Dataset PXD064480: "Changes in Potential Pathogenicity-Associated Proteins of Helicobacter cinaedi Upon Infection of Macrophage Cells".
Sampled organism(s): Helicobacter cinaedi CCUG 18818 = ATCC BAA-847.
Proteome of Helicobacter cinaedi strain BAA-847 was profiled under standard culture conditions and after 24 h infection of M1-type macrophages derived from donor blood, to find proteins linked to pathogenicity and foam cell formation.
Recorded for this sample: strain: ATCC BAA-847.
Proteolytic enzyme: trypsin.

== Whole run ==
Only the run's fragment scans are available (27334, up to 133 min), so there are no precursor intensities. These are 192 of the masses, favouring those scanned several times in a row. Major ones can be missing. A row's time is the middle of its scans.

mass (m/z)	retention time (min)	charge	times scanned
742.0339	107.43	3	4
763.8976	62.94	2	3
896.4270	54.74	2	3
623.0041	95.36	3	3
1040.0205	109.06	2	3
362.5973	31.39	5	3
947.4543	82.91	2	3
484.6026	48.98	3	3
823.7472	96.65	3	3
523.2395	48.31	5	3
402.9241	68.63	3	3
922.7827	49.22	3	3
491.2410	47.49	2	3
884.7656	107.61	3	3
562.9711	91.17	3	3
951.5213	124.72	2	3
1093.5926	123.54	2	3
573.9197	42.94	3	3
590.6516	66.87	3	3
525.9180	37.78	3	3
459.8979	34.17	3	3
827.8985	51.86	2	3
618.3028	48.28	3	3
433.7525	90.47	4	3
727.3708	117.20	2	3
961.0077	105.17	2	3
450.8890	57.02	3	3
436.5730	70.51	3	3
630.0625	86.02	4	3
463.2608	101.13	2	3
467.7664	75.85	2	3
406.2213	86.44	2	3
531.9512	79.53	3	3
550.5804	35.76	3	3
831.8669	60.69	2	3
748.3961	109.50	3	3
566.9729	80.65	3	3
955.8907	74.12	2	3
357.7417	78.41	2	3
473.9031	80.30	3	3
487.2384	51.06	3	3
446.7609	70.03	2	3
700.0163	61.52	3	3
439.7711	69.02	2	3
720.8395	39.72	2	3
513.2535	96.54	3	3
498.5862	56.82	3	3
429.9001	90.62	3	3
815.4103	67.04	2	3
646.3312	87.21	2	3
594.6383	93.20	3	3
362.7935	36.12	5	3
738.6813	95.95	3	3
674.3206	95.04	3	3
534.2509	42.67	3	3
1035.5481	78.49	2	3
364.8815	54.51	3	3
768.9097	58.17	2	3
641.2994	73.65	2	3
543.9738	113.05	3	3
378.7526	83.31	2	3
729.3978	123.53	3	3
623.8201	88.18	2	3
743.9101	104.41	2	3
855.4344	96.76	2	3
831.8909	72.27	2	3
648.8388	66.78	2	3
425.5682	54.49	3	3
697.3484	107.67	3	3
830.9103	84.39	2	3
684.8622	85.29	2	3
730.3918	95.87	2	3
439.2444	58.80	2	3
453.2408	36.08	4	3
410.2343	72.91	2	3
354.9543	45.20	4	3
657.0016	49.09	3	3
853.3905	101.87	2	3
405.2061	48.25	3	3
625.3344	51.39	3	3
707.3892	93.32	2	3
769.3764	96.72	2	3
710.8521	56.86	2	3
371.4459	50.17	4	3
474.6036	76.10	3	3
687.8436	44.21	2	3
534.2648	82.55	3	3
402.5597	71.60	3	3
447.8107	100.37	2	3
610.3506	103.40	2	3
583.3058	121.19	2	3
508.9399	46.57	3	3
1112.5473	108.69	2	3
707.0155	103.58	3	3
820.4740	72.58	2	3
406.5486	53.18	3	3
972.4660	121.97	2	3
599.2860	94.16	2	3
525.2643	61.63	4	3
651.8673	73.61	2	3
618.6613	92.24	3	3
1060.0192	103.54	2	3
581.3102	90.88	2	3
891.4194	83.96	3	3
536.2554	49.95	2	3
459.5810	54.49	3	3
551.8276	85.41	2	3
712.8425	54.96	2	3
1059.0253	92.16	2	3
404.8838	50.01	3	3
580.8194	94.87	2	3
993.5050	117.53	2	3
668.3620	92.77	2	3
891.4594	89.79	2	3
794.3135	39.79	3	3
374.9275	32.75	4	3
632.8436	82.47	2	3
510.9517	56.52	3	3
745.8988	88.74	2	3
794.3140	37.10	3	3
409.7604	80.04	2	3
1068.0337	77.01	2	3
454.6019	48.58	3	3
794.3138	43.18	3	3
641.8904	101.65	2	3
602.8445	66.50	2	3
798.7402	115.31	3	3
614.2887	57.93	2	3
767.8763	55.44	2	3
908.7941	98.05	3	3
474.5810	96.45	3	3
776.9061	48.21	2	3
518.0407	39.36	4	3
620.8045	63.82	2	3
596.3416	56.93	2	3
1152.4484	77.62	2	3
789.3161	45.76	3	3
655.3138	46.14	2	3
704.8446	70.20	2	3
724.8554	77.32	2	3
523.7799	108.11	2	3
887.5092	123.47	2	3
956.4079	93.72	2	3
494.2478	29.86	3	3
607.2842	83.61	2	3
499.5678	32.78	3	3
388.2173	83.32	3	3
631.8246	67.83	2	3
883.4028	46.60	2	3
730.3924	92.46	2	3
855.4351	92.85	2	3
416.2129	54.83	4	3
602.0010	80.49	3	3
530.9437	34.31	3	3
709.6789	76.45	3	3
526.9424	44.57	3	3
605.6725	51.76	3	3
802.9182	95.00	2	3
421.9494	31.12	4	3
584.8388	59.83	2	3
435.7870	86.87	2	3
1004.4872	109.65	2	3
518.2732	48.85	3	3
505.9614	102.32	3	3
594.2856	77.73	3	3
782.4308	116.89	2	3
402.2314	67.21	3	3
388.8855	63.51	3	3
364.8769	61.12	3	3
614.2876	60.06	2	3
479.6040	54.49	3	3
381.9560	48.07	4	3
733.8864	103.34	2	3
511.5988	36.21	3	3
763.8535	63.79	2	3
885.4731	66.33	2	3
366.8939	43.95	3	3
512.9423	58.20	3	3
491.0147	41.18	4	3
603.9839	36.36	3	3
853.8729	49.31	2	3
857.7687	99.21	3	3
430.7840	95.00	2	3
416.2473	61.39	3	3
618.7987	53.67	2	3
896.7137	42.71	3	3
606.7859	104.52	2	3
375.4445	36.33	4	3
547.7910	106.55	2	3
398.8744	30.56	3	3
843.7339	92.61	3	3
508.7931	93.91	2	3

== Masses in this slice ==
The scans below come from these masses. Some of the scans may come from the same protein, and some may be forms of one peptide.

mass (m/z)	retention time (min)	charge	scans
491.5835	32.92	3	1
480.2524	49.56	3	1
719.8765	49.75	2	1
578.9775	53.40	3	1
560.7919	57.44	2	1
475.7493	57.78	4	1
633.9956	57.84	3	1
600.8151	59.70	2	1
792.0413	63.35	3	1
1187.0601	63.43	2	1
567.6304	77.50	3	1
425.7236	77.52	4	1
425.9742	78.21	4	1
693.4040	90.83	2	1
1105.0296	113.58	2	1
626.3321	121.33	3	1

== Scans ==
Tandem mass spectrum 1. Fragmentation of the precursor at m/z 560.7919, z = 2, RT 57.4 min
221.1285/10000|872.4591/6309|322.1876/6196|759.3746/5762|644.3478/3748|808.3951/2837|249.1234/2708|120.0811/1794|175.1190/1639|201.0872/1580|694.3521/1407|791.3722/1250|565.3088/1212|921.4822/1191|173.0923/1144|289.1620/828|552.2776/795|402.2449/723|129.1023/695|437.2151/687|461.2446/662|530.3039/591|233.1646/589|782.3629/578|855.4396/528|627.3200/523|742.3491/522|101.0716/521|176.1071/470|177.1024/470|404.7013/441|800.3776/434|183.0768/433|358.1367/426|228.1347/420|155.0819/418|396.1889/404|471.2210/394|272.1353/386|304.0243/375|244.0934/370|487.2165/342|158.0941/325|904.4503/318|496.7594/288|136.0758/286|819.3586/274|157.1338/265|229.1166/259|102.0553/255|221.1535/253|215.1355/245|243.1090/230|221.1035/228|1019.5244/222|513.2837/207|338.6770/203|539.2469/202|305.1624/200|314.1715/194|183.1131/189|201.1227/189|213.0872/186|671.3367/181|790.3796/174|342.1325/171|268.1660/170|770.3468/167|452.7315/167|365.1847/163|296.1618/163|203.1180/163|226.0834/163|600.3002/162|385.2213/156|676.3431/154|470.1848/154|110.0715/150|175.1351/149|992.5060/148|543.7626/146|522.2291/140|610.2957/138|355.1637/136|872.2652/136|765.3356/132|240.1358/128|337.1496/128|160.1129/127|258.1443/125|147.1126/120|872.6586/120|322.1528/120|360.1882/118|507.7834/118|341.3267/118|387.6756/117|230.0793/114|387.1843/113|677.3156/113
Peak labels: 101.0716 -> imm Q, 120.0811 -> imm F, 158.0941 -> y1-NH3, 175.1190 -> y1, 201.1227 -> internal ID-CO, 221.1285 -> a2, 228.1347 -> internal IN, 229.1166 -> internal ID, 230.0793 -> internal DN, 243.1090 -> internal NQ, 249.1234 -> b2, 272.1353 -> y2-NH3, 289.1620 -> y2, 358.1367 -> internal DNQ, 385.2213 -> y3-NH3, 402.2449 -> y3, 471.2210 -> internal IDNQ, 513.2837 -> y4-NH3, 530.3039 -> y4, 552.2776 -> prec-NH3++, 627.3200 -> y5-NH3, 644.3478 -> y5, 742.3491 -> y6-NH3, 759.3746 -> y6, 855.4396 -> y7-NH3, 872.4591 -> y7, 1019.5244 -> y8
Rank 1: TFIDNQINR
Reliability: confident, 99%

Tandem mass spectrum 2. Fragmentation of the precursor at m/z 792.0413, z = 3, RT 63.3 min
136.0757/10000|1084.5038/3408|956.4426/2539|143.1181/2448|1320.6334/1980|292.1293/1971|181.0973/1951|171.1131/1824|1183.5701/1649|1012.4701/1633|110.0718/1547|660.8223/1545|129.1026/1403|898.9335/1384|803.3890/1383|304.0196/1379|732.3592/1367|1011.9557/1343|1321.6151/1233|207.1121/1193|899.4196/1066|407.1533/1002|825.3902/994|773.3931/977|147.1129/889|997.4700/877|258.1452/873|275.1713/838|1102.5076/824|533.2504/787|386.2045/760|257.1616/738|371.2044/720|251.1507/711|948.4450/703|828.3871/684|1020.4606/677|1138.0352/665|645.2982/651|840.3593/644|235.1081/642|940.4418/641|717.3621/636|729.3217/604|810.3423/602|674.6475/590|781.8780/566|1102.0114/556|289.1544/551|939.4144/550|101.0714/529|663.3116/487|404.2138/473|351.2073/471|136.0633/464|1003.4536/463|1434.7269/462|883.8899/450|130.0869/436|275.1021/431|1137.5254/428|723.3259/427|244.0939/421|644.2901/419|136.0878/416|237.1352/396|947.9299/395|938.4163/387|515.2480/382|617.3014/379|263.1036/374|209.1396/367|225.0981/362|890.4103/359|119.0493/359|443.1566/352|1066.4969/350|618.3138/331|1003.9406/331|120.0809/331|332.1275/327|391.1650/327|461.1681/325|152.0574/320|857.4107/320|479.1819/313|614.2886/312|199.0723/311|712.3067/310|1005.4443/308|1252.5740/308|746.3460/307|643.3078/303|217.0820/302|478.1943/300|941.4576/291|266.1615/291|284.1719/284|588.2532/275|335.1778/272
Peak labels: 101.0714 -> imm Q, 110.0718 -> imm H, 120.0809 -> imm F, 129.1026 -> y1-H2O, 130.0869 -> y1-NH3, 136.0757 -> imm Y, 143.1181 -> a2, 147.1129 -> y1, 171.1131 -> b2, 199.0723 -> internal SE-H2O, 207.1121 -> internal AY-CO, 209.1396 -> internal HV-CO, 217.0820 -> internal SE, 235.1081 -> internal AY, 237.1352 -> internal HV, 244.0939 -> internal QD, 251.1507 -> internal IH, 257.1616 -> y2-H2O, 258.1452 -> y2-NH3, 263.1036 -> internal DF, 275.1713 -> y2, 292.1293 -> internal YQ, 386.2045 -> y3-H2O, 404.2138 -> y3, 407.1533 -> internal YQD, 478.1943 -> internal AYQD, 515.2480 -> y4-H2O, 533.2504 -> y4, 643.3078 -> y5-H2O, 644.2901 -> y5-NH3, 645.2982 -> y5-NH3 M+1, 660.8223 -> y12++, 717.3621 -> y13++, 732.3592 -> y6, 781.8780 -> y14++, 803.3890 -> y7, 825.3902 -> y15++, 890.4103 -> y16-NH3++, 898.9335 -> y16++, 940.4418 -> y8, 947.9299 -> y17-NH3++, 956.4426 -> y17++, 997.4700 -> y9, 1011.9557 -> y18-NH3++, 1020.4606 -> y18++, 1066.4969 -> y10-H2O, 1084.5038 -> y10, 1102.0114 -> y19++, 1102.5076 -> y19++ M+1, 1137.5254 -> y20++, 1138.0352 -> y20++ M+1, 1183.5701 -> y11, 1320.6334 -> y12
Rank 1: VAYQDFSEIHVSGHAAQEEQK at M+1
Reliability: confident, 99%

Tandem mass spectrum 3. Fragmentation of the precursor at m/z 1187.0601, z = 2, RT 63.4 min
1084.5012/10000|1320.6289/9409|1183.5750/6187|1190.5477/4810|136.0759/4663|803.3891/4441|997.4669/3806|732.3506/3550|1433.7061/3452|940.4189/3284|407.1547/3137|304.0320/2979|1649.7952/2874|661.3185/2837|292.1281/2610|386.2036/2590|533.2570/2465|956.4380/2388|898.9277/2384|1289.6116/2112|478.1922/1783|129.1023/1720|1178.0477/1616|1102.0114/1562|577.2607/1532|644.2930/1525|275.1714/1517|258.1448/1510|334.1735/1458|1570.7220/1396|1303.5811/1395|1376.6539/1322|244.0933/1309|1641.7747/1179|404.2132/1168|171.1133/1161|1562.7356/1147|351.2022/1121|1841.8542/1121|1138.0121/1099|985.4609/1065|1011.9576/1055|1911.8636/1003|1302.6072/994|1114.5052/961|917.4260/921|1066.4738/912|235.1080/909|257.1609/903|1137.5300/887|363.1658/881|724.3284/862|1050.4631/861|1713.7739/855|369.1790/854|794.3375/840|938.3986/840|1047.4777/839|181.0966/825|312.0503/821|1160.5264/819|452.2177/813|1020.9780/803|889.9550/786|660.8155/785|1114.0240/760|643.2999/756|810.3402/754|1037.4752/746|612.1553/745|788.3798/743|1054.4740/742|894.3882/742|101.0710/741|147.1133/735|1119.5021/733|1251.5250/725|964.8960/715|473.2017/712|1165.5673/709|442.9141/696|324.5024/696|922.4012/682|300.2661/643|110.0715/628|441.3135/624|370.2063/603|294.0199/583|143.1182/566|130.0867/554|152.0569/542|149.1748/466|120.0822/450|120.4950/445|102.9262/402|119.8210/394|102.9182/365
Peak labels: 101.0710 -> imm Q, 110.0715 -> imm H, 120.0822 -> imm F, 129.1023 -> y1-H2O, 130.0867 -> y1-NH3, 136.0759 -> imm Y, 143.1182 -> a2, 147.1133 -> y1, 171.1133 -> b2, 235.1080 -> internal AY, 244.0933 -> internal QD, 257.1609 -> y2-H2O, 258.1448 -> y2-NH3, 275.1714 -> y2, 292.1281 -> internal YQ, 334.1735 -> b3, 363.1658 -> internal AYQ, 386.2036 -> y3-H2O, 404.2132 -> y3, 407.1547 -> internal YQD, 478.1922 -> internal AYQD, 533.2570 -> y4, 577.2607 -> b5, 643.2999 -> y5-H2O, 644.2930 -> y5-NH3, 660.8155 -> y12++, 661.3185 -> y5, 724.3284 -> b6, 732.3506 -> y6, 794.3375 -> b7-NH3, 803.3891 -> y7, 898.9277 -> y16++, 922.4012 -> b8-H2O, 940.4189 -> b8, 956.4380 -> y17++, 985.4609 -> b18++, 997.4669 -> y9, 1011.9576 -> y18-NH3++, 1066.4738 -> y10-H2O, 1084.5012 -> y10, 1102.0114 -> y19++, 1114.0240 -> b20++, 1137.5300 -> y20++, 1165.5673 -> y11-H2O, 1178.0477 -> prec-H2O++, 1183.5750 -> y11, 1190.5477 -> b10, 1289.6116 -> b11, 1302.6072 -> y12-H2O, 1303.5811 -> y12-NH3, 1320.6289 -> y12, 1376.6539 -> b12, 1433.7061 -> y13, 1562.7356 -> y14, 1570.7220 -> b14, 1641.7747 -> b15, 1649.7952 -> y15, 1911.8636 -> y17
Rank 1: VAYQDFSEIHVSGHAAQEEQK
Reliability: confident, 99%

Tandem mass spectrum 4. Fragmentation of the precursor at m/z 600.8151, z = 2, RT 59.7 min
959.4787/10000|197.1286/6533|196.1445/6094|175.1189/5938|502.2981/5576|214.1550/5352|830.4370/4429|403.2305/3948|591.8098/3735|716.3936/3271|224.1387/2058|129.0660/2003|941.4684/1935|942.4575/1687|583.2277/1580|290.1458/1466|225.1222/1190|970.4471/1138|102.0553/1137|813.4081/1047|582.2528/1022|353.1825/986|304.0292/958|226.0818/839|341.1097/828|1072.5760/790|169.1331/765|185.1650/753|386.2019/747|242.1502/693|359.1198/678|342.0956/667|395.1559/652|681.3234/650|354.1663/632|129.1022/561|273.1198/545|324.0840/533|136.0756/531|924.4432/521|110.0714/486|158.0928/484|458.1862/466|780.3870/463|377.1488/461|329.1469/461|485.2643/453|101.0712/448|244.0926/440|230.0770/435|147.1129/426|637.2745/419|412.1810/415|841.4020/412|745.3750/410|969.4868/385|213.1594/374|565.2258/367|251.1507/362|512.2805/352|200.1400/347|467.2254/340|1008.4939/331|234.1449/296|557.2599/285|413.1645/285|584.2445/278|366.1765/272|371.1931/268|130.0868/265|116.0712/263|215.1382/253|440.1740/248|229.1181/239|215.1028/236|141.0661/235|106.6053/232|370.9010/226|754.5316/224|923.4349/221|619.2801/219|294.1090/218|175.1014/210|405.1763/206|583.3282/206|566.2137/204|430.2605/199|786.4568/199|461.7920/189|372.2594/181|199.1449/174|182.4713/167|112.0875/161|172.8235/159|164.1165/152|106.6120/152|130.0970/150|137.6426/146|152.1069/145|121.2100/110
Peak labels: 101.0712 -> a1, 102.0553 -> imm E, 112.0875 -> imm R-NH3, 158.0928 -> y1-NH3, 175.1189 -> y1, 185.1650 -> internal VL-CO, 199.1449 -> internal VV, 213.1594 -> internal VL, 214.1550 -> a2, 215.1028 -> internal DV, 224.1387 -> b2-H2O, 225.1222 -> b2-NH3, 226.0818 -> internal EN-H2O, 229.1181 -> internal LD, 230.0770 -> internal ND, 242.1502 -> b2, 244.0926 -> internal EN, 273.1198 -> y2-NH3, 290.1458 -> y2, 329.1469 -> internal NDV, 341.1097 -> internal END-H2O, 353.1825 -> b3-H2O, 354.1663 -> b3-NH3, 359.1198 -> internal END, 371.1931 -> b3, 386.2019 -> y3-NH3, 403.2305 -> y3, 458.1862 -> internal ENDV, 467.2254 -> b4-H2O, 502.2981 -> y4, 582.2528 -> b5-H2O, 591.8098 -> prec-H2O++, 681.3234 -> b6-H2O, 716.3936 -> y6, 780.3870 -> b7-H2O, 813.4081 -> y7-NH3, 830.4370 -> y7, 941.4684 -> y8-H2O, 942.4575 -> y8-NH3, 959.4787 -> y8, 1008.4939 -> b9-H2O
Rank 1: QIENDVVLDR
Reliability: confident, 99%

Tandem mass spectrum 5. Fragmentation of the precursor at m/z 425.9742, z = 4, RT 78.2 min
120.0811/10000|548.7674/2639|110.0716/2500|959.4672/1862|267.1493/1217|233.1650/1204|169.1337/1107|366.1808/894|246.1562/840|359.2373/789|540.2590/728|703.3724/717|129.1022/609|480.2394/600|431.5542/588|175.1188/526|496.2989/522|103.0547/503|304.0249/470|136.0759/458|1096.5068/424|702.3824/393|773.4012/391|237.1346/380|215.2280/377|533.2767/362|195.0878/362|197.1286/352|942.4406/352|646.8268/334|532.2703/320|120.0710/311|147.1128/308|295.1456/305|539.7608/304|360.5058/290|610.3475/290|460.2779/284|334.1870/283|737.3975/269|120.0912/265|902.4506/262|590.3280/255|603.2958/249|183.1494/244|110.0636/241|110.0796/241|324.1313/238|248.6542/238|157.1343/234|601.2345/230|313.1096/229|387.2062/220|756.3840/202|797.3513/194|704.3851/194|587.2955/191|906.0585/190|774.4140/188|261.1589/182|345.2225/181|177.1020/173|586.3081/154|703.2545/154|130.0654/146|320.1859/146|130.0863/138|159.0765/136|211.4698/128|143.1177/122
Peak labels: 110.0716 -> imm H, 120.0811 -> imm F, 136.0759 -> imm Y, 169.1337 -> internal PV-CO, 175.1188 -> y1, 195.0878 -> internal HG, 197.1286 -> internal PV, 233.1650 -> internal FL-CO, 237.1346 -> internal VH, 246.1562 -> y2, 248.6542 -> y4++, 261.1589 -> internal FL, 267.1493 -> a2, 295.1456 -> b2, 324.1313 -> internal HGE, 334.1870 -> internal PVH, 359.2373 -> y3, 366.1808 -> y9+++, 387.2062 -> y6++, 431.5542 -> y11+++, 480.2394 -> y8++, 496.2989 -> y4, 539.7608 -> y9-H2O++, 540.2590 -> y9-NH3++, 548.7674 -> y9++, 610.3475 -> y5, 646.8268 -> y11++, 703.3724 -> y12++, 756.3840 -> y6-NH3, 773.4012 -> y6, 902.4506 -> y7, 942.4406 -> y8-NH3, 959.4672 -> y8
Rank 1: FFLPVHGEYNHIAR at M+1
Reliability: confident, 99%

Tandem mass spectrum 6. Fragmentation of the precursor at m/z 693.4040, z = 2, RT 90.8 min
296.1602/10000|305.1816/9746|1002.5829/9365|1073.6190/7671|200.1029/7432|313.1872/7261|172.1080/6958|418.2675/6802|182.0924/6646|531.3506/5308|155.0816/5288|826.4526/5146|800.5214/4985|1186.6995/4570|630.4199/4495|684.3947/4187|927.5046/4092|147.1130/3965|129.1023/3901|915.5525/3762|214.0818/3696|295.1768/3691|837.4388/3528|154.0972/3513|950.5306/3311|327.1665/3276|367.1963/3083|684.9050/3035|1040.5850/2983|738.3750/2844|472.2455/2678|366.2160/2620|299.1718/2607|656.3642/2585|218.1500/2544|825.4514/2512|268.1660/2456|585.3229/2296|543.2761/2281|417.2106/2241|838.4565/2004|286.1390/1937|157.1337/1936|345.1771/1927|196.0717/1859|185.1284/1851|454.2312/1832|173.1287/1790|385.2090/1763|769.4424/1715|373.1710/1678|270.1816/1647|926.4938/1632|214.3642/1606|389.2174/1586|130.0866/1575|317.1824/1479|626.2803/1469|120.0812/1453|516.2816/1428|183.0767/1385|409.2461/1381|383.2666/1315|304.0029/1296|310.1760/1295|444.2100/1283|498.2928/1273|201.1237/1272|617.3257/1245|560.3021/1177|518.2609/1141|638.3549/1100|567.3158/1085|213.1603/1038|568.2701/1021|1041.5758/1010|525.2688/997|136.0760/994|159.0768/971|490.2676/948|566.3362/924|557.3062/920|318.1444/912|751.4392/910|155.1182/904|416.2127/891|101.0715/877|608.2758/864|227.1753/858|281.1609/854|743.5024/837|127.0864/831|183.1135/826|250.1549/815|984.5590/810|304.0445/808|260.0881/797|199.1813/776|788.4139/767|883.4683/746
Peak labels: 101.0715 -> a1, 129.1023 -> y1-H2O, 130.0866 -> y1-NH3, 147.1130 -> y1, 157.1337 -> internal AL-CO, 159.0768 -> internal AS, 172.1080 -> a2, 182.0924 -> b2-H2O, 183.0767 -> b2-NH3, 185.1284 -> internal AL, 199.1813 -> internal II-CO, 200.1029 -> b2, 201.1237 -> y2-NH3, 213.1603 -> internal IV, 218.1500 -> y2, 227.1753 -> internal II, 260.0881 -> internal SDG, 270.1816 -> internal GIV, 286.1390 -> internal DGI, 295.1768 -> b3-H2O, 296.1602 -> b3-NH3, 305.1816 -> y3, 313.1872 -> b3, 366.2160 -> b4-H2O, 367.1963 -> b4-NH3, 373.1710 -> internal SDGI, 383.2666 -> internal GIVI, 385.2090 -> internal DGIV, 418.2675 -> y4, 454.2312 -> b5-NH3, 531.3506 -> y5, 568.2701 -> b6-H2O, 626.2803 -> b7-NH3, 630.4199 -> y6, 684.3947 -> prec-H2O++, 738.3750 -> b8-H2O, 743.5024 -> y7, 800.5214 -> y8, 837.4388 -> b9-H2O, 915.5525 -> y9, 950.5306 -> b10-H2O, 1002.5829 -> y10, 1073.6190 -> y11, 1186.6995 -> y12
Rank 1: QALASDGIVIISAK
Reliability: confident, 99%

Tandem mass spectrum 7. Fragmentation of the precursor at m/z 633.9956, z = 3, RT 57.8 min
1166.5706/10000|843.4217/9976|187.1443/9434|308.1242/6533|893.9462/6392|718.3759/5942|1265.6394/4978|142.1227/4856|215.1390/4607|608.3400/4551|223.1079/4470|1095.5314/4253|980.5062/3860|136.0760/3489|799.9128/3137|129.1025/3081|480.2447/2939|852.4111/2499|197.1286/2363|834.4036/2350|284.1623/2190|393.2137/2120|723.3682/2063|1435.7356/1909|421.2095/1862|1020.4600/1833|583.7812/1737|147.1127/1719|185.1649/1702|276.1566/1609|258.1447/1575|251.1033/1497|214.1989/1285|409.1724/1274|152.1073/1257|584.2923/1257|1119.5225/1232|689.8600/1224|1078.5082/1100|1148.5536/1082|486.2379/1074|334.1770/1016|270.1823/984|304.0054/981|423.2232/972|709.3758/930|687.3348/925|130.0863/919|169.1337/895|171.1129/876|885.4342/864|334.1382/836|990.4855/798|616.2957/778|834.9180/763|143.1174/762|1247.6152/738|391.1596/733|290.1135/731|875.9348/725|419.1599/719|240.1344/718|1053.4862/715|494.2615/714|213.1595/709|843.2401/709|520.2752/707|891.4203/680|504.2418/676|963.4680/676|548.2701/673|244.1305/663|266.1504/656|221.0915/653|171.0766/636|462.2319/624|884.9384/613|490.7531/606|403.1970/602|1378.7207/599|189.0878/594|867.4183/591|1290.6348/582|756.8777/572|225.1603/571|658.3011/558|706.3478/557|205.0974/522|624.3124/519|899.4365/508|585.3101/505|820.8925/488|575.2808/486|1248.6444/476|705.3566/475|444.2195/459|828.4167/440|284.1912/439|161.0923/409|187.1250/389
Peak labels: 129.1025 -> y1-H2O, 130.0863 -> y1-NH3, 136.0760 -> imm Y, 143.1174 -> internal GL-CO, 147.1127 -> y1, 161.0923 -> internal TS-CO, 171.0766 -> internal TS-H2O, 171.1129 -> internal GL, 185.1649 -> internal LV-CO, 187.1443 -> a2, 189.0878 -> internal TS, 197.1286 -> b2-H2O, 205.0974 -> internal GF, 213.1595 -> internal LV, 215.1390 -> b2, 221.0915 -> internal YG, 223.1079 -> internal SY-CO, 244.1305 -> internal DK, 251.1033 -> internal SY, 258.1447 -> y2-H2O, 270.1823 -> internal GLV, 276.1566 -> y2, 284.1623 -> b3-H2O, 290.1135 -> internal SYG-H2O, 308.1242 -> internal SYG, 334.1382 -> internal GFE, 334.1770 -> internal YGL, 409.1724 -> internal TSYG, 421.2095 -> internal SYGL, 423.2232 -> y3, 462.2319 -> y4-H2O, 480.2447 -> y4, 490.7531 -> y8++, 504.2418 -> b5-H2O, 548.2701 -> y9++, 575.2808 -> y10-NH3++, 583.7812 -> y10++, 608.3400 -> y5, 624.3124 -> y11-H2O++, 689.8600 -> y12++, 705.3566 -> y6-H2O, 706.3478 -> y6-NH3, 709.3758 -> y13-H2O++, 718.3759 -> y13++, 723.3682 -> y6, 799.9128 -> y14++, 834.4036 -> y7-H2O, 834.9180 -> y15-NH3++, 843.4217 -> y15++, 852.4111 -> y7, 884.9384 -> y16-H2O++, 885.4342 -> y16-NH3++, 893.9462 -> y16++, 963.4680 -> y8-NH3, 980.5062 -> y8, 1078.5082 -> y9-NH3, 1095.5314 -> y9, 1148.5536 -> y10-H2O, 1166.5706 -> y10, 1247.6152 -> y11-H2O, 1265.6394 -> y11, 1378.7207 -> y12, 1435.7356 -> y13
Rank 1: ITSYGLVADKEDKGFEK
Reliability: confident, 99%

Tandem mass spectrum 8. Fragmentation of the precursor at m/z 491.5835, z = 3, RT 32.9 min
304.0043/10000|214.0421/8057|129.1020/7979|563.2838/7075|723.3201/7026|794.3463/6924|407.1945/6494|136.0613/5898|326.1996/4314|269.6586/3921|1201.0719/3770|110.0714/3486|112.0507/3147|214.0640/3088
Peak labels: 110.0714 -> imm H, 129.1020 -> y1-H2O, 407.1945 -> y3, 563.2838 -> y5, 723.3201 -> y6, 794.3463 -> y7
Rank 1: HKQTAIAC[Carbamidomethyl]GVMEK
Reliability: probable, 90%

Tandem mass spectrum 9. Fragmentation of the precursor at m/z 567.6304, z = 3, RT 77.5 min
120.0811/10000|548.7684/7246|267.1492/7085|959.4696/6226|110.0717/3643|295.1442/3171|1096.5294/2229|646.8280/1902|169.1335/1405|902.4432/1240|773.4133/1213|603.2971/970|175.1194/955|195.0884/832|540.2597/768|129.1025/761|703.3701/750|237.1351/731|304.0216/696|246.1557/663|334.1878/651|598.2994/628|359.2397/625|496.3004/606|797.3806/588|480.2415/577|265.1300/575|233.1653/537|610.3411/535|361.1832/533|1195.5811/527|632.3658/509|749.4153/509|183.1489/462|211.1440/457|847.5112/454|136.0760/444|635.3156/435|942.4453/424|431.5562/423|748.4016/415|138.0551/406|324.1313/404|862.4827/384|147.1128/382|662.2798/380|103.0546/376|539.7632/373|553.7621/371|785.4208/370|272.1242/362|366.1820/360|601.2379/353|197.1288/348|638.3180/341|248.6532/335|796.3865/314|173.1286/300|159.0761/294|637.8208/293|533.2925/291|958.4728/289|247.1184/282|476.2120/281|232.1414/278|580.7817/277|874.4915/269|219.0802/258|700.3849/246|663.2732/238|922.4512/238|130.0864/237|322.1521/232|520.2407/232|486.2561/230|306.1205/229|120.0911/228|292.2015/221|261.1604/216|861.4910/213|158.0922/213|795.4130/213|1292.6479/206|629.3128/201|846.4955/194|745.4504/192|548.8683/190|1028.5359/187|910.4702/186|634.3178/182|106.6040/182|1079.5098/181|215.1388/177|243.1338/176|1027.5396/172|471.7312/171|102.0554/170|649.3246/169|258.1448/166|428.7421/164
Peak labels: 102.0554 -> imm E, 110.0717 -> imm H, 120.0811 -> imm F, 136.0760 -> imm Y, 158.0922 -> y1-NH3, 169.1335 -> internal PV-CO, 175.1194 -> y1, 183.1489 -> internal LP-CO, 195.0884 -> internal HG, 197.1288 -> internal PV, 211.1440 -> internal LP, 233.1653 -> internal FL-CO, 237.1351 -> internal VH, 246.1557 -> y2, 248.6532 -> y4++, 261.1604 -> internal FL, 267.1492 -> a2, 295.1442 -> b2, 306.1205 -> internal HGE-H2O, 324.1313 -> internal HGE, 334.1878 -> internal PVH, 359.2397 -> y3, 431.5562 -> y11+++, 480.2415 -> y8++, 496.3004 -> y4, 539.7632 -> y9-H2O++, 540.2597 -> y9-NH3++, 548.7684 -> y9++, 598.2994 -> y10++, 610.3411 -> y5, 637.8208 -> y11-H2O++, 638.3180 -> y11-NH3++, 646.8280 -> y11++, 703.3701 -> y12++, 902.4432 -> y7, 942.4453 -> y8-NH3, 959.4696 -> y8, 1079.5098 -> y9-NH3, 1096.5294 -> y9, 1292.6479 -> y11
Rank 1: FFLPVHGEYNHIAR at M+1
Reliability: confident, 99%

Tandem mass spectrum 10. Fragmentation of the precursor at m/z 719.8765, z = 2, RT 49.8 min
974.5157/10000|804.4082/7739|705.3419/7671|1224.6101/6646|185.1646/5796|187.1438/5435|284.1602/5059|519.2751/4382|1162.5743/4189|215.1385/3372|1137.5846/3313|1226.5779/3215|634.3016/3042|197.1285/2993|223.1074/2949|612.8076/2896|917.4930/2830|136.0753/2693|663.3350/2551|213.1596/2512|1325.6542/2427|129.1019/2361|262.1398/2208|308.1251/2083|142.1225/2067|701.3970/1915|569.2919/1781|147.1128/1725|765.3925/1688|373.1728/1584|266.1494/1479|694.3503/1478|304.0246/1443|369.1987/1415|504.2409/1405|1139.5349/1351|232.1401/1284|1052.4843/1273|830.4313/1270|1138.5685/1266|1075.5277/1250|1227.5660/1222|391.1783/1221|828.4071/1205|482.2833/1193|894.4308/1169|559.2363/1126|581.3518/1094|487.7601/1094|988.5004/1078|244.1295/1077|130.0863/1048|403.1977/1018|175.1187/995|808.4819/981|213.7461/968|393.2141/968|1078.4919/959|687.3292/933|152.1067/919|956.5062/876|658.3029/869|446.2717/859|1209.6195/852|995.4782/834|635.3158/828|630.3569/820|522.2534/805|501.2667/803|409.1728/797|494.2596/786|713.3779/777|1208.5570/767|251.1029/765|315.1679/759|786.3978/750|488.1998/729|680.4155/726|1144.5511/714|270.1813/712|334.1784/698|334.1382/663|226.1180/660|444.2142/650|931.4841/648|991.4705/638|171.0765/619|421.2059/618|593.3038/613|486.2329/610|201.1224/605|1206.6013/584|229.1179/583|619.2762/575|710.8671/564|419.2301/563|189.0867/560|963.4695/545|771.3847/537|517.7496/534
Against scan 7, the neutral mass is about 461.23 Da lighter. Shared peaks include that scan's b2 and y1. Shifted by that mass: that scan's y6 to 262.1398 (y2 here), y7 to 391.1783 (y3 here), y8 to 519.2751 (y4 here), y9 to 634.3016 (y5 here), y10 to 705.3419 (y6 here).
Peak labels: 129.1019 -> y1-H2O, 130.0863 -> y1-NH3, 136.0753 -> imm Y, 147.1128 -> y1, 171.0765 -> internal TS-H2O, 185.1646 -> internal LV-CO, 187.1438 -> a2, 189.0867 -> internal TS, 197.1285 -> b2-H2O, 213.1596 -> internal LV, 215.1385 -> b2, 223.1074 -> internal SY-CO, 244.1295 -> y2-H2O, 251.1029 -> internal SY, 262.1398 -> y2, 270.1813 -> internal GLV, 284.1602 -> b3-H2O, 308.1251 -> internal SYG, 315.1679 -> internal ADK, 334.1784 -> internal YGL, 373.1728 -> y3-H2O, 391.1783 -> y3, 409.1728 -> internal TSYG, 421.2059 -> internal SYGL, 487.7601 -> y9++, 488.1998 -> internal DKED, 494.2596 -> a5, 501.2667 -> y4-H2O, 504.2409 -> b5-H2O, 519.2751 -> y4, 522.2534 -> b5, 569.2919 -> y10++, 612.8076 -> y11++, 634.3016 -> y5, 663.3350 -> y12++, 687.3292 -> y6-H2O, 705.3419 -> y6, 710.8671 -> prec-H2O++, 786.3978 -> y7-H2O, 804.4082 -> y7, 917.4930 -> y8, 956.5062 -> y9-H2O, 974.5157 -> y9, 1137.5846 -> y10, 1206.6013 -> y11-H2O, 1224.6101 -> y11, 1325.6542 -> y12
Rank 1: ITSYGLVADKEDK
Reliability: confident, 99%
Likely also present: LDGGGTEQVVLHGR [z=2] - 175.1187 -> y1, 229.1179 -> b2, 232.1401 -> y2, 369.1987 -> y3, 482.2833 -> y4, 581.3518 -> y5, 680.4155 -> y6, 808.4819 -> y7

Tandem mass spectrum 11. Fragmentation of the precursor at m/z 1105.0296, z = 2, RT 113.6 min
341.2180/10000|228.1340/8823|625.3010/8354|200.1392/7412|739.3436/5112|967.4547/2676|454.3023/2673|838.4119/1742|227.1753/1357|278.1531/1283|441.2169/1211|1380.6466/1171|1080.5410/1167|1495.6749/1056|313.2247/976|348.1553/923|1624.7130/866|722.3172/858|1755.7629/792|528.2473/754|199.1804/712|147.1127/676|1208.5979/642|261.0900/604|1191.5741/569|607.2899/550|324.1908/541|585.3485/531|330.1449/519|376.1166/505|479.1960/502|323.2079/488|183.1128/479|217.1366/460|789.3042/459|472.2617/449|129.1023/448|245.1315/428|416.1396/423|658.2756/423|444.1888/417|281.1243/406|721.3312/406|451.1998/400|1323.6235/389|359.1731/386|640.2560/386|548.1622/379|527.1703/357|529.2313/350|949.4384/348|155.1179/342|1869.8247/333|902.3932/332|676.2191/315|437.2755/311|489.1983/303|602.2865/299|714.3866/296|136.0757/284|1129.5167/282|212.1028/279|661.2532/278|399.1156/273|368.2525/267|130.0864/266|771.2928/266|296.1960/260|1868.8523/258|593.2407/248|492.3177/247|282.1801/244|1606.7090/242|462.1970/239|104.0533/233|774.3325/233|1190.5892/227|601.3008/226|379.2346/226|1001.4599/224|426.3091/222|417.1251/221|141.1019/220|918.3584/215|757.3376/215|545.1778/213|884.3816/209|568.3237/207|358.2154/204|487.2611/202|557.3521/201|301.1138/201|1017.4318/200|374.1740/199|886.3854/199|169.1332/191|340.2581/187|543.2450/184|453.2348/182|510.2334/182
Peak labels: 104.0533 -> imm M, 129.1023 -> y1-H2O, 130.0864 -> y1-NH3, 136.0757 -> imm Y, 147.1127 -> y1, 199.1804 -> internal IL-CO, 200.1392 -> a2, 212.1028 -> internal NP, 217.1366 -> internal LM-CO, 227.1753 -> internal IL, 228.1340 -> b2, 245.1315 -> internal LM, 261.0900 -> internal ME, 278.1531 -> y2, 301.1138 -> internal GDQ, 313.2247 -> a3, 323.2079 -> b3-H2O, 324.1908 -> b3-NH3, 330.1449 -> internal PSY-H2O, 340.2581 -> internal ILL, 341.2180 -> b3, 348.1553 -> internal PSY, 358.2154 -> internal LLM, 374.1740 -> internal LME, 376.1166 -> internal MED, 416.1396 -> internal DGDQ, 417.1251 -> internal EDGD, 426.3091 -> a4, 437.2755 -> b4-NH3, 441.2169 -> y3, 454.3023 -> b4, 462.1970 -> internal NPSY, 479.1960 -> internal PSYM, 487.2611 -> internal LLME, 489.1983 -> internal LMED, 510.2334 -> y4-H2O, 528.2473 -> y4, 585.3485 -> b5, 607.2899 -> y5-H2O, 625.3010 -> y5, 714.3866 -> b6, 721.3312 -> y6-H2O, 722.3172 -> y6-NH3, 739.3436 -> y6, 838.4119 -> y7, 949.4384 -> y8-H2O, 967.4547 -> y8, 1001.4599 -> b9, 1080.5410 -> y9, 1129.5167 -> b10, 1190.5892 -> y10-H2O, 1191.5741 -> y10-NH3, 1208.5979 -> y10, 1323.6235 -> y11, 1380.6466 -> y12, 1495.6749 -> y13, 1606.7090 -> y14-H2O, 1624.7130 -> y14, 1755.7629 -> y15, 1868.8523 -> y16
Rank 1: NILLMEDGDQIEVNPSYMK
Reliability: confident, 99%

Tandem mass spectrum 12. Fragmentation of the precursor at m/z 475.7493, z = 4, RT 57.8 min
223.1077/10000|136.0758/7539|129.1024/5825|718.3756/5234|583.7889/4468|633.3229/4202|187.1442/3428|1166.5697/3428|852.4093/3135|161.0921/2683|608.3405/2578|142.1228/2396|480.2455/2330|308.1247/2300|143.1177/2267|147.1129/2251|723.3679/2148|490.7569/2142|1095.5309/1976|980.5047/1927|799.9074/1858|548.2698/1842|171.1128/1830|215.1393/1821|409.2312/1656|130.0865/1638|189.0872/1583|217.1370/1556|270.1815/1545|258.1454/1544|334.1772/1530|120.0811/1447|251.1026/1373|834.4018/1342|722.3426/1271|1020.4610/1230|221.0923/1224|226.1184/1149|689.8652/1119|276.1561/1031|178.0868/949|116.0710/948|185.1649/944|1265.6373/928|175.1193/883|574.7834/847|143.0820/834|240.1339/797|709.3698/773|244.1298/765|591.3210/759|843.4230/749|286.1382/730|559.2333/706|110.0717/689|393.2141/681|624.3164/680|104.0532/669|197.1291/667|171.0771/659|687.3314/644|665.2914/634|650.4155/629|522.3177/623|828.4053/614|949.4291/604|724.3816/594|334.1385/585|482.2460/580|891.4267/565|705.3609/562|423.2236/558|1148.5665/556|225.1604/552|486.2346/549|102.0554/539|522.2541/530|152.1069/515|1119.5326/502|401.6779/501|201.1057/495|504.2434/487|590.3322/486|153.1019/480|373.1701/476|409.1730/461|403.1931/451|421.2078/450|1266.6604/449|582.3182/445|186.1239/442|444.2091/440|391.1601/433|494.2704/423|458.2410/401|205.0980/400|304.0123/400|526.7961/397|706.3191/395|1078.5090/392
Same neutral mass as scan 7, in a different charge state and at about the same time. Shared peaks include that scan's y9++, y10, y10++, y11, y12++, y13++, y14++ and y15++.
Peak labels: 102.0554 -> imm E, 120.0811 -> imm F, 129.1024 -> y1-H2O, 130.0865 -> y1-NH3, 136.0758 -> imm Y, 143.1177 -> internal GL-CO, 147.1129 -> y1, 161.0921 -> internal TS-CO, 171.0771 -> internal TS-H2O, 171.1128 -> internal GL, 186.1239 -> internal KG, 187.1442 -> a2, 189.0872 -> internal TS, 197.1291 -> b2-H2O, 205.0980 -> internal GF, 215.1393 -> b2, 221.0923 -> internal YG, 223.1077 -> internal SY-CO, 244.1298 -> internal DK, 251.1026 -> internal SY, 258.1454 -> y2-H2O, 270.1815 -> internal GLV, 276.1561 -> y2, 286.1382 -> internal VAD, 308.1247 -> internal SYG, 334.1385 -> internal GFE, 334.1772 -> internal YGL, 373.1701 -> internal DKE, 409.1730 -> internal TSYG, 421.2078 -> internal SYGL, 423.2236 -> y3, 444.2091 -> internal ADKE, 480.2455 -> y4, 482.2460 -> y8-NH3++, 490.7569 -> y8++, 504.2434 -> b5-H2O, 522.2541 -> b5, 548.2698 -> y9++, 574.7834 -> y10-H2O++, 583.7889 -> y10++, 590.3322 -> y5-H2O, 608.3405 -> y5, 624.3164 -> y11-H2O++, 633.3229 -> y11++, 689.8652 -> y12++, 705.3609 -> y6-H2O, 709.3698 -> y13-H2O++, 718.3756 -> y13++, 723.3679 -> y6, 799.9074 -> y14++, 834.4018 -> y7-H2O, 843.4230 -> y15++, 852.4093 -> y7, 980.5047 -> y8, 1078.5090 -> y9-NH3, 1095.5309 -> y9, 1148.5665 -> y10-H2O, 1166.5697 -> y10, 1265.6373 -> y11
Rank 1: ITSYGLVADKEDKGFEK
Reliability: confident, 99%

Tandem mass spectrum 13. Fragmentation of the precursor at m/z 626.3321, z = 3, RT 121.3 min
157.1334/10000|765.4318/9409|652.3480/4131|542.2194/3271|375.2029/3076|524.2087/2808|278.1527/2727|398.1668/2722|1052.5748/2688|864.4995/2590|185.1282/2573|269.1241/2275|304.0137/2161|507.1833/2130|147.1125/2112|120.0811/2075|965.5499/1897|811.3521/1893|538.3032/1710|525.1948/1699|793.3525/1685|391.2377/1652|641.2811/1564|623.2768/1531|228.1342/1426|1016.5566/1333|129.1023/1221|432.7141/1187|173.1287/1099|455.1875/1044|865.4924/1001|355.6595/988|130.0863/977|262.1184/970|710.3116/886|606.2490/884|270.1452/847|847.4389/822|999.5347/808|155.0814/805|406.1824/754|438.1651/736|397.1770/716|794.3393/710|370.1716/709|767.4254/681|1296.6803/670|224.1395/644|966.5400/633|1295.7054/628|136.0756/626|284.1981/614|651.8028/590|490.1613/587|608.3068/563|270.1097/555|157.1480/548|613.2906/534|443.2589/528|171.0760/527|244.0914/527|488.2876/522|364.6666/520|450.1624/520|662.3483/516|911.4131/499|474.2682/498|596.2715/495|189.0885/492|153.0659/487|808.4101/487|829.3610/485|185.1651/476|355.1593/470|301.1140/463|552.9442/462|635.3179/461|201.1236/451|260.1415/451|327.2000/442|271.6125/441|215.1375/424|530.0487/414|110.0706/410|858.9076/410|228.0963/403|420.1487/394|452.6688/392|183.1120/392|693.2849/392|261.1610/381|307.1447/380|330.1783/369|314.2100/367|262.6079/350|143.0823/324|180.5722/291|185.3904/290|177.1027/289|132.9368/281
Peak labels: 120.0811 -> imm F, 129.1023 -> y1-H2O, 130.0863 -> y1-NH3, 147.1125 -> y1, 157.1334 -> a2, 185.1282 -> b2, 260.1415 -> y2-H2O, 269.1241 -> internal PGN, 278.1527 -> y2, 301.1140 -> internal GNE, 327.2000 -> internal VLN, 375.2029 -> internal LNF, 391.2377 -> y3, 398.1668 -> internal PGNE, 455.1875 -> internal PGNEG, 474.2682 -> y8-H2O++, 488.2876 -> internal LNFL, 538.3032 -> y4, 542.2194 -> internal PGNEGS, 635.3179 -> y5-NH3, 652.3480 -> y5, 765.4318 -> y6, 864.4995 -> y7, 965.5499 -> y8, 1052.5748 -> y9, 1295.7054 -> y12
Rank 1: AIPGNEGSVSTVLNFLMK
Reliability: confident, 99%

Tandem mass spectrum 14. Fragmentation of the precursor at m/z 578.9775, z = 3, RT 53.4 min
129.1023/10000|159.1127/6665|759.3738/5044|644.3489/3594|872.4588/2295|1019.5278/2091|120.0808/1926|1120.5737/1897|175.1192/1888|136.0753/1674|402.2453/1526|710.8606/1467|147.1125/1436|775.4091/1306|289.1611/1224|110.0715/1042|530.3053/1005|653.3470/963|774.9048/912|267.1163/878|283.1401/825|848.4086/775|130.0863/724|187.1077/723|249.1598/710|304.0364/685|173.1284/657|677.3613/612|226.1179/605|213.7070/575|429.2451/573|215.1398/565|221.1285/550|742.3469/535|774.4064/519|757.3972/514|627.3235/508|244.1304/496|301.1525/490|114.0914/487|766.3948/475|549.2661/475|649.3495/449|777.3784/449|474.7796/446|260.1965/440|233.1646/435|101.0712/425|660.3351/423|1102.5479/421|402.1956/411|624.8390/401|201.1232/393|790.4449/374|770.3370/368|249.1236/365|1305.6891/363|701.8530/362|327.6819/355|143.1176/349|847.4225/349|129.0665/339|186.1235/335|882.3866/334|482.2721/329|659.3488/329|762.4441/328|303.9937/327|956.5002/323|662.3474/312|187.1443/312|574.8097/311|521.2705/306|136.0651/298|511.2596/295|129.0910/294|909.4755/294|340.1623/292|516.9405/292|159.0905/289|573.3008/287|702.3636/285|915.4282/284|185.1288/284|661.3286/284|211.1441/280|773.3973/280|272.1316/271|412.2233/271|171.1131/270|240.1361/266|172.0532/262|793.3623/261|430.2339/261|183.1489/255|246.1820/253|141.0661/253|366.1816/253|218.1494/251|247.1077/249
Relative to scan 1, this peptide measures about 614.34 Da heavier. Shared peaks include scan 1's y1, y2, y3, y4, y5, y6, y7 and y8.
Peak labels: 101.0712 -> imm Q, 120.0808 -> imm F, 159.1127 -> a2, 175.1192 -> y1, 186.1235 -> internal GK, 187.1077 -> b2, 221.1285 -> internal TF-CO, 244.1304 -> b5++, 249.1236 -> internal TF, 272.1316 -> y2-NH3, 289.1611 -> y2, 301.1525 -> internal KN[Deamidated]G, 402.1956 -> internal N[Deamidated]GKT, 402.2453 -> y3, 412.2233 -> b4-H2O, 429.2451 -> internal KN[Deamidated]GK, 430.2339 -> b4, 516.9405 -> y13+++, 530.3053 -> y4, 573.3008 -> prec-NH3+++, 624.8390 -> y10++, 627.3235 -> y5-NH3, 644.3489 -> y5, 653.3470 -> y11++, 701.8530 -> y12-H2O++, 710.8606 -> y12++, 742.3469 -> y6-NH3, 759.3738 -> y6, 766.3948 -> y13-NH3++, 774.9048 -> y13++, 775.4091 -> y13++ M+1, 872.4588 -> y7, 1019.5278 -> y8, 1120.5737 -> y9, 1305.6891 -> y11
Rank 1: SVKN[Deamidated]GKTFIDNQINR
Reliability: confident, 99%

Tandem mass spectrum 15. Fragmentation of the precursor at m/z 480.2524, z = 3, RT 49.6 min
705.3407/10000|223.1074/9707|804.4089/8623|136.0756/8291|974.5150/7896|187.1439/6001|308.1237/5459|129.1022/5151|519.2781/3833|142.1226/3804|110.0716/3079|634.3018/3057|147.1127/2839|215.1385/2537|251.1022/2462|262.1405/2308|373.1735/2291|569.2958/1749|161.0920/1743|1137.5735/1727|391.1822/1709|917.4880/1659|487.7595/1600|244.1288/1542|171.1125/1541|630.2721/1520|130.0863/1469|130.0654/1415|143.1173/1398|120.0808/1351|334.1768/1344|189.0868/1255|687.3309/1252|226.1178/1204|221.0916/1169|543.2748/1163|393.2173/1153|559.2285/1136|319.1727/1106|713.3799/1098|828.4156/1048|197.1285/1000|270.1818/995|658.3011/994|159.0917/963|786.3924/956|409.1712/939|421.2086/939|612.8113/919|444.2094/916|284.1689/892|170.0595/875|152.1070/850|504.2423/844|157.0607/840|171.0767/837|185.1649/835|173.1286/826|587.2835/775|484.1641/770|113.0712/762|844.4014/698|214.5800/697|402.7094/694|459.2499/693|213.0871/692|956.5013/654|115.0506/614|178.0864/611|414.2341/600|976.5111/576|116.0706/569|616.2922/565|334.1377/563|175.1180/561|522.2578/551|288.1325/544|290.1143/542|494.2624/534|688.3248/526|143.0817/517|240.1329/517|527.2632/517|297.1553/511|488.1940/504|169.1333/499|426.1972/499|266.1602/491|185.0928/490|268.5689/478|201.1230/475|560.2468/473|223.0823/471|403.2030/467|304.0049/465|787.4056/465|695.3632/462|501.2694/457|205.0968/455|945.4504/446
Same neutral mass as scan 10, in a different charge state and at about the same time. Shared peaks include scan 10's y6, y7, y8, y9, y9++, y10, y10++ and y11++.
Peak labels: 129.1022 -> y1-H2O, 130.0863 -> y1-NH3, 136.0756 -> imm Y, 143.1173 -> internal GL-CO, 147.1127 -> y1, 161.0920 -> internal TS-CO, 171.0767 -> internal TS-H2O, 171.1125 -> internal GL, 187.1439 -> a2, 189.0868 -> internal TS, 197.1285 -> b2-H2O, 215.1385 -> b2, 221.0916 -> internal YG, 223.1074 -> internal SY-CO, 244.1288 -> y2-H2O, 251.1022 -> internal SY, 262.1405 -> y2, 270.1818 -> internal GLV, 290.1143 -> internal SYG-H2O, 308.1237 -> internal SYG, 334.1768 -> internal YGL, 373.1735 -> y3-H2O, 391.1822 -> y3, 402.7094 -> y7++, 409.1712 -> internal TSYG, 414.2341 -> internal VADK, 421.2086 -> internal SYGL, 444.2094 -> internal ADKE, 459.2499 -> y8++, 487.7595 -> y9++, 494.2624 -> a5, 501.2694 -> y4-H2O, 504.2423 -> b5-H2O, 519.2781 -> y4, 522.2578 -> b5, 569.2958 -> y10++, 612.8113 -> y11++, 616.2922 -> y5-H2O, 634.3018 -> y5, 687.3309 -> y6-H2O, 688.3248 -> y6-NH3, 705.3407 -> y6, 786.3924 -> y7-H2O, 804.4089 -> y7, 917.4880 -> y8, 956.5013 -> y9-H2O, 974.5150 -> y9, 1137.5735 -> y10
Rank 1: ITSYGLVADKEDK
Reliability: confident, 99%

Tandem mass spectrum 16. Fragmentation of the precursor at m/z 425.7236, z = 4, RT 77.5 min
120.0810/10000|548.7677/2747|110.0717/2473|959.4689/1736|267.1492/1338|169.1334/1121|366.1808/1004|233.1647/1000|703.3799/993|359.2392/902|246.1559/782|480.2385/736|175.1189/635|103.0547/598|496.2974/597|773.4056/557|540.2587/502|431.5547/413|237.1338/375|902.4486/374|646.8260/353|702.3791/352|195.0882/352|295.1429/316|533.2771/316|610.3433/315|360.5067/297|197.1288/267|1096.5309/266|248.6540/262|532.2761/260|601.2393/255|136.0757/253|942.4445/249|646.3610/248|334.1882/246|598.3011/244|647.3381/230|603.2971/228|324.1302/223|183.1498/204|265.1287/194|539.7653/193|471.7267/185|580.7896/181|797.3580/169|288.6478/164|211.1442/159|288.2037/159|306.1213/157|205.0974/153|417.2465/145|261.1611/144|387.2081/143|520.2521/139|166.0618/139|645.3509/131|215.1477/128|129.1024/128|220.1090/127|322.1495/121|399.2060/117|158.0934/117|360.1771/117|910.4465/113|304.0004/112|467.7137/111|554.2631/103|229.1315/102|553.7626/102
Peak labels: 110.0717 -> imm H, 120.0810 -> imm F, 136.0757 -> imm Y, 158.0934 -> y1-NH3, 169.1334 -> internal PV-CO, 175.1189 -> y1, 183.1498 -> internal LP-CO, 195.0882 -> internal HG, 197.1288 -> internal PV, 211.1442 -> internal LP, 229.1315 -> y2-NH3, 233.1647 -> internal FL-CO, 237.1338 -> internal VH, 246.1559 -> y2, 248.6540 -> y4++, 261.1611 -> internal FL, 267.1492 -> a2, 295.1429 -> b2, 306.1213 -> internal HGE-H2O, 324.1302 -> internal HGE, 334.1882 -> internal PVH, 359.2392 -> y3, 366.1808 -> y9+++, 387.2081 -> y6++, 399.2060 -> y10+++, 431.5547 -> y11+++, 471.7267 -> y8-NH3++, 480.2385 -> y8++, 496.2974 -> y4, 520.2521 -> internal PVHGE, 539.7653 -> y9-H2O++, 540.2587 -> y9-NH3++, 548.7677 -> y9++, 598.3011 -> y10++, 610.3433 -> y5, 646.8260 -> y11++, 773.4056 -> y6, 902.4486 -> y7, 942.4445 -> y8-NH3, 959.4689 -> y8, 1096.5309 -> y9
Rank 1: FFLPVHGEYNHIAR
Reliability: confident, 99%

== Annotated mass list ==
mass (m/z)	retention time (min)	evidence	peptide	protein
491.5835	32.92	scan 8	HKQTAIAC[Carbamidomethyl]GVMEK	rnj
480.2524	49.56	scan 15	ITSYGLVADKEDK	rnj
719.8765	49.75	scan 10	ITSYGLVADKEDK	rnj
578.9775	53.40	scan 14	SVKN[Deamidated]GKTFIDNQINR	rnj
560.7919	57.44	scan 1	TFIDNQINR	rnj
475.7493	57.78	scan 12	ITSYGLVADKEDKGFEK	rnj
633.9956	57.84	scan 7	ITSYGLVADKEDKGFEK	rnj
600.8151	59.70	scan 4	QIENDVVLDR	rnj
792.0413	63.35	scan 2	VAYQDFSEIHVSGHAAQEEQK at M+1	rnj
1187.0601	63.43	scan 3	VAYQDFSEIHVSGHAAQEEQK	rnj
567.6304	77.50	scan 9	FFLPVHGEYNHIAR at M+1	rnj
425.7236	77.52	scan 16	FFLPVHGEYNHIAR	rnj
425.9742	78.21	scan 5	FFLPVHGEYNHIAR at M+1	rnj
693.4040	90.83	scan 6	QALASDGIVIISAK	rnj
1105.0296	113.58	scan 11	NILLMEDGDQIEVNPSYMK	rnj
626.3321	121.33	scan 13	AIPGNEGSVSTVLNFLMK	rnj

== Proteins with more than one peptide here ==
- Scans 1, 2, 3, 4, 5, 6, 7, 8, 9, 10, 11, 12, 13, 14, 15 and 16: 11 peptides of Ribonuclease J (rnj, A0AAI8MQ03). These scans cover residues 493-510, 515-535, 545-590, 594-632 and 644-660 of its 712 residues.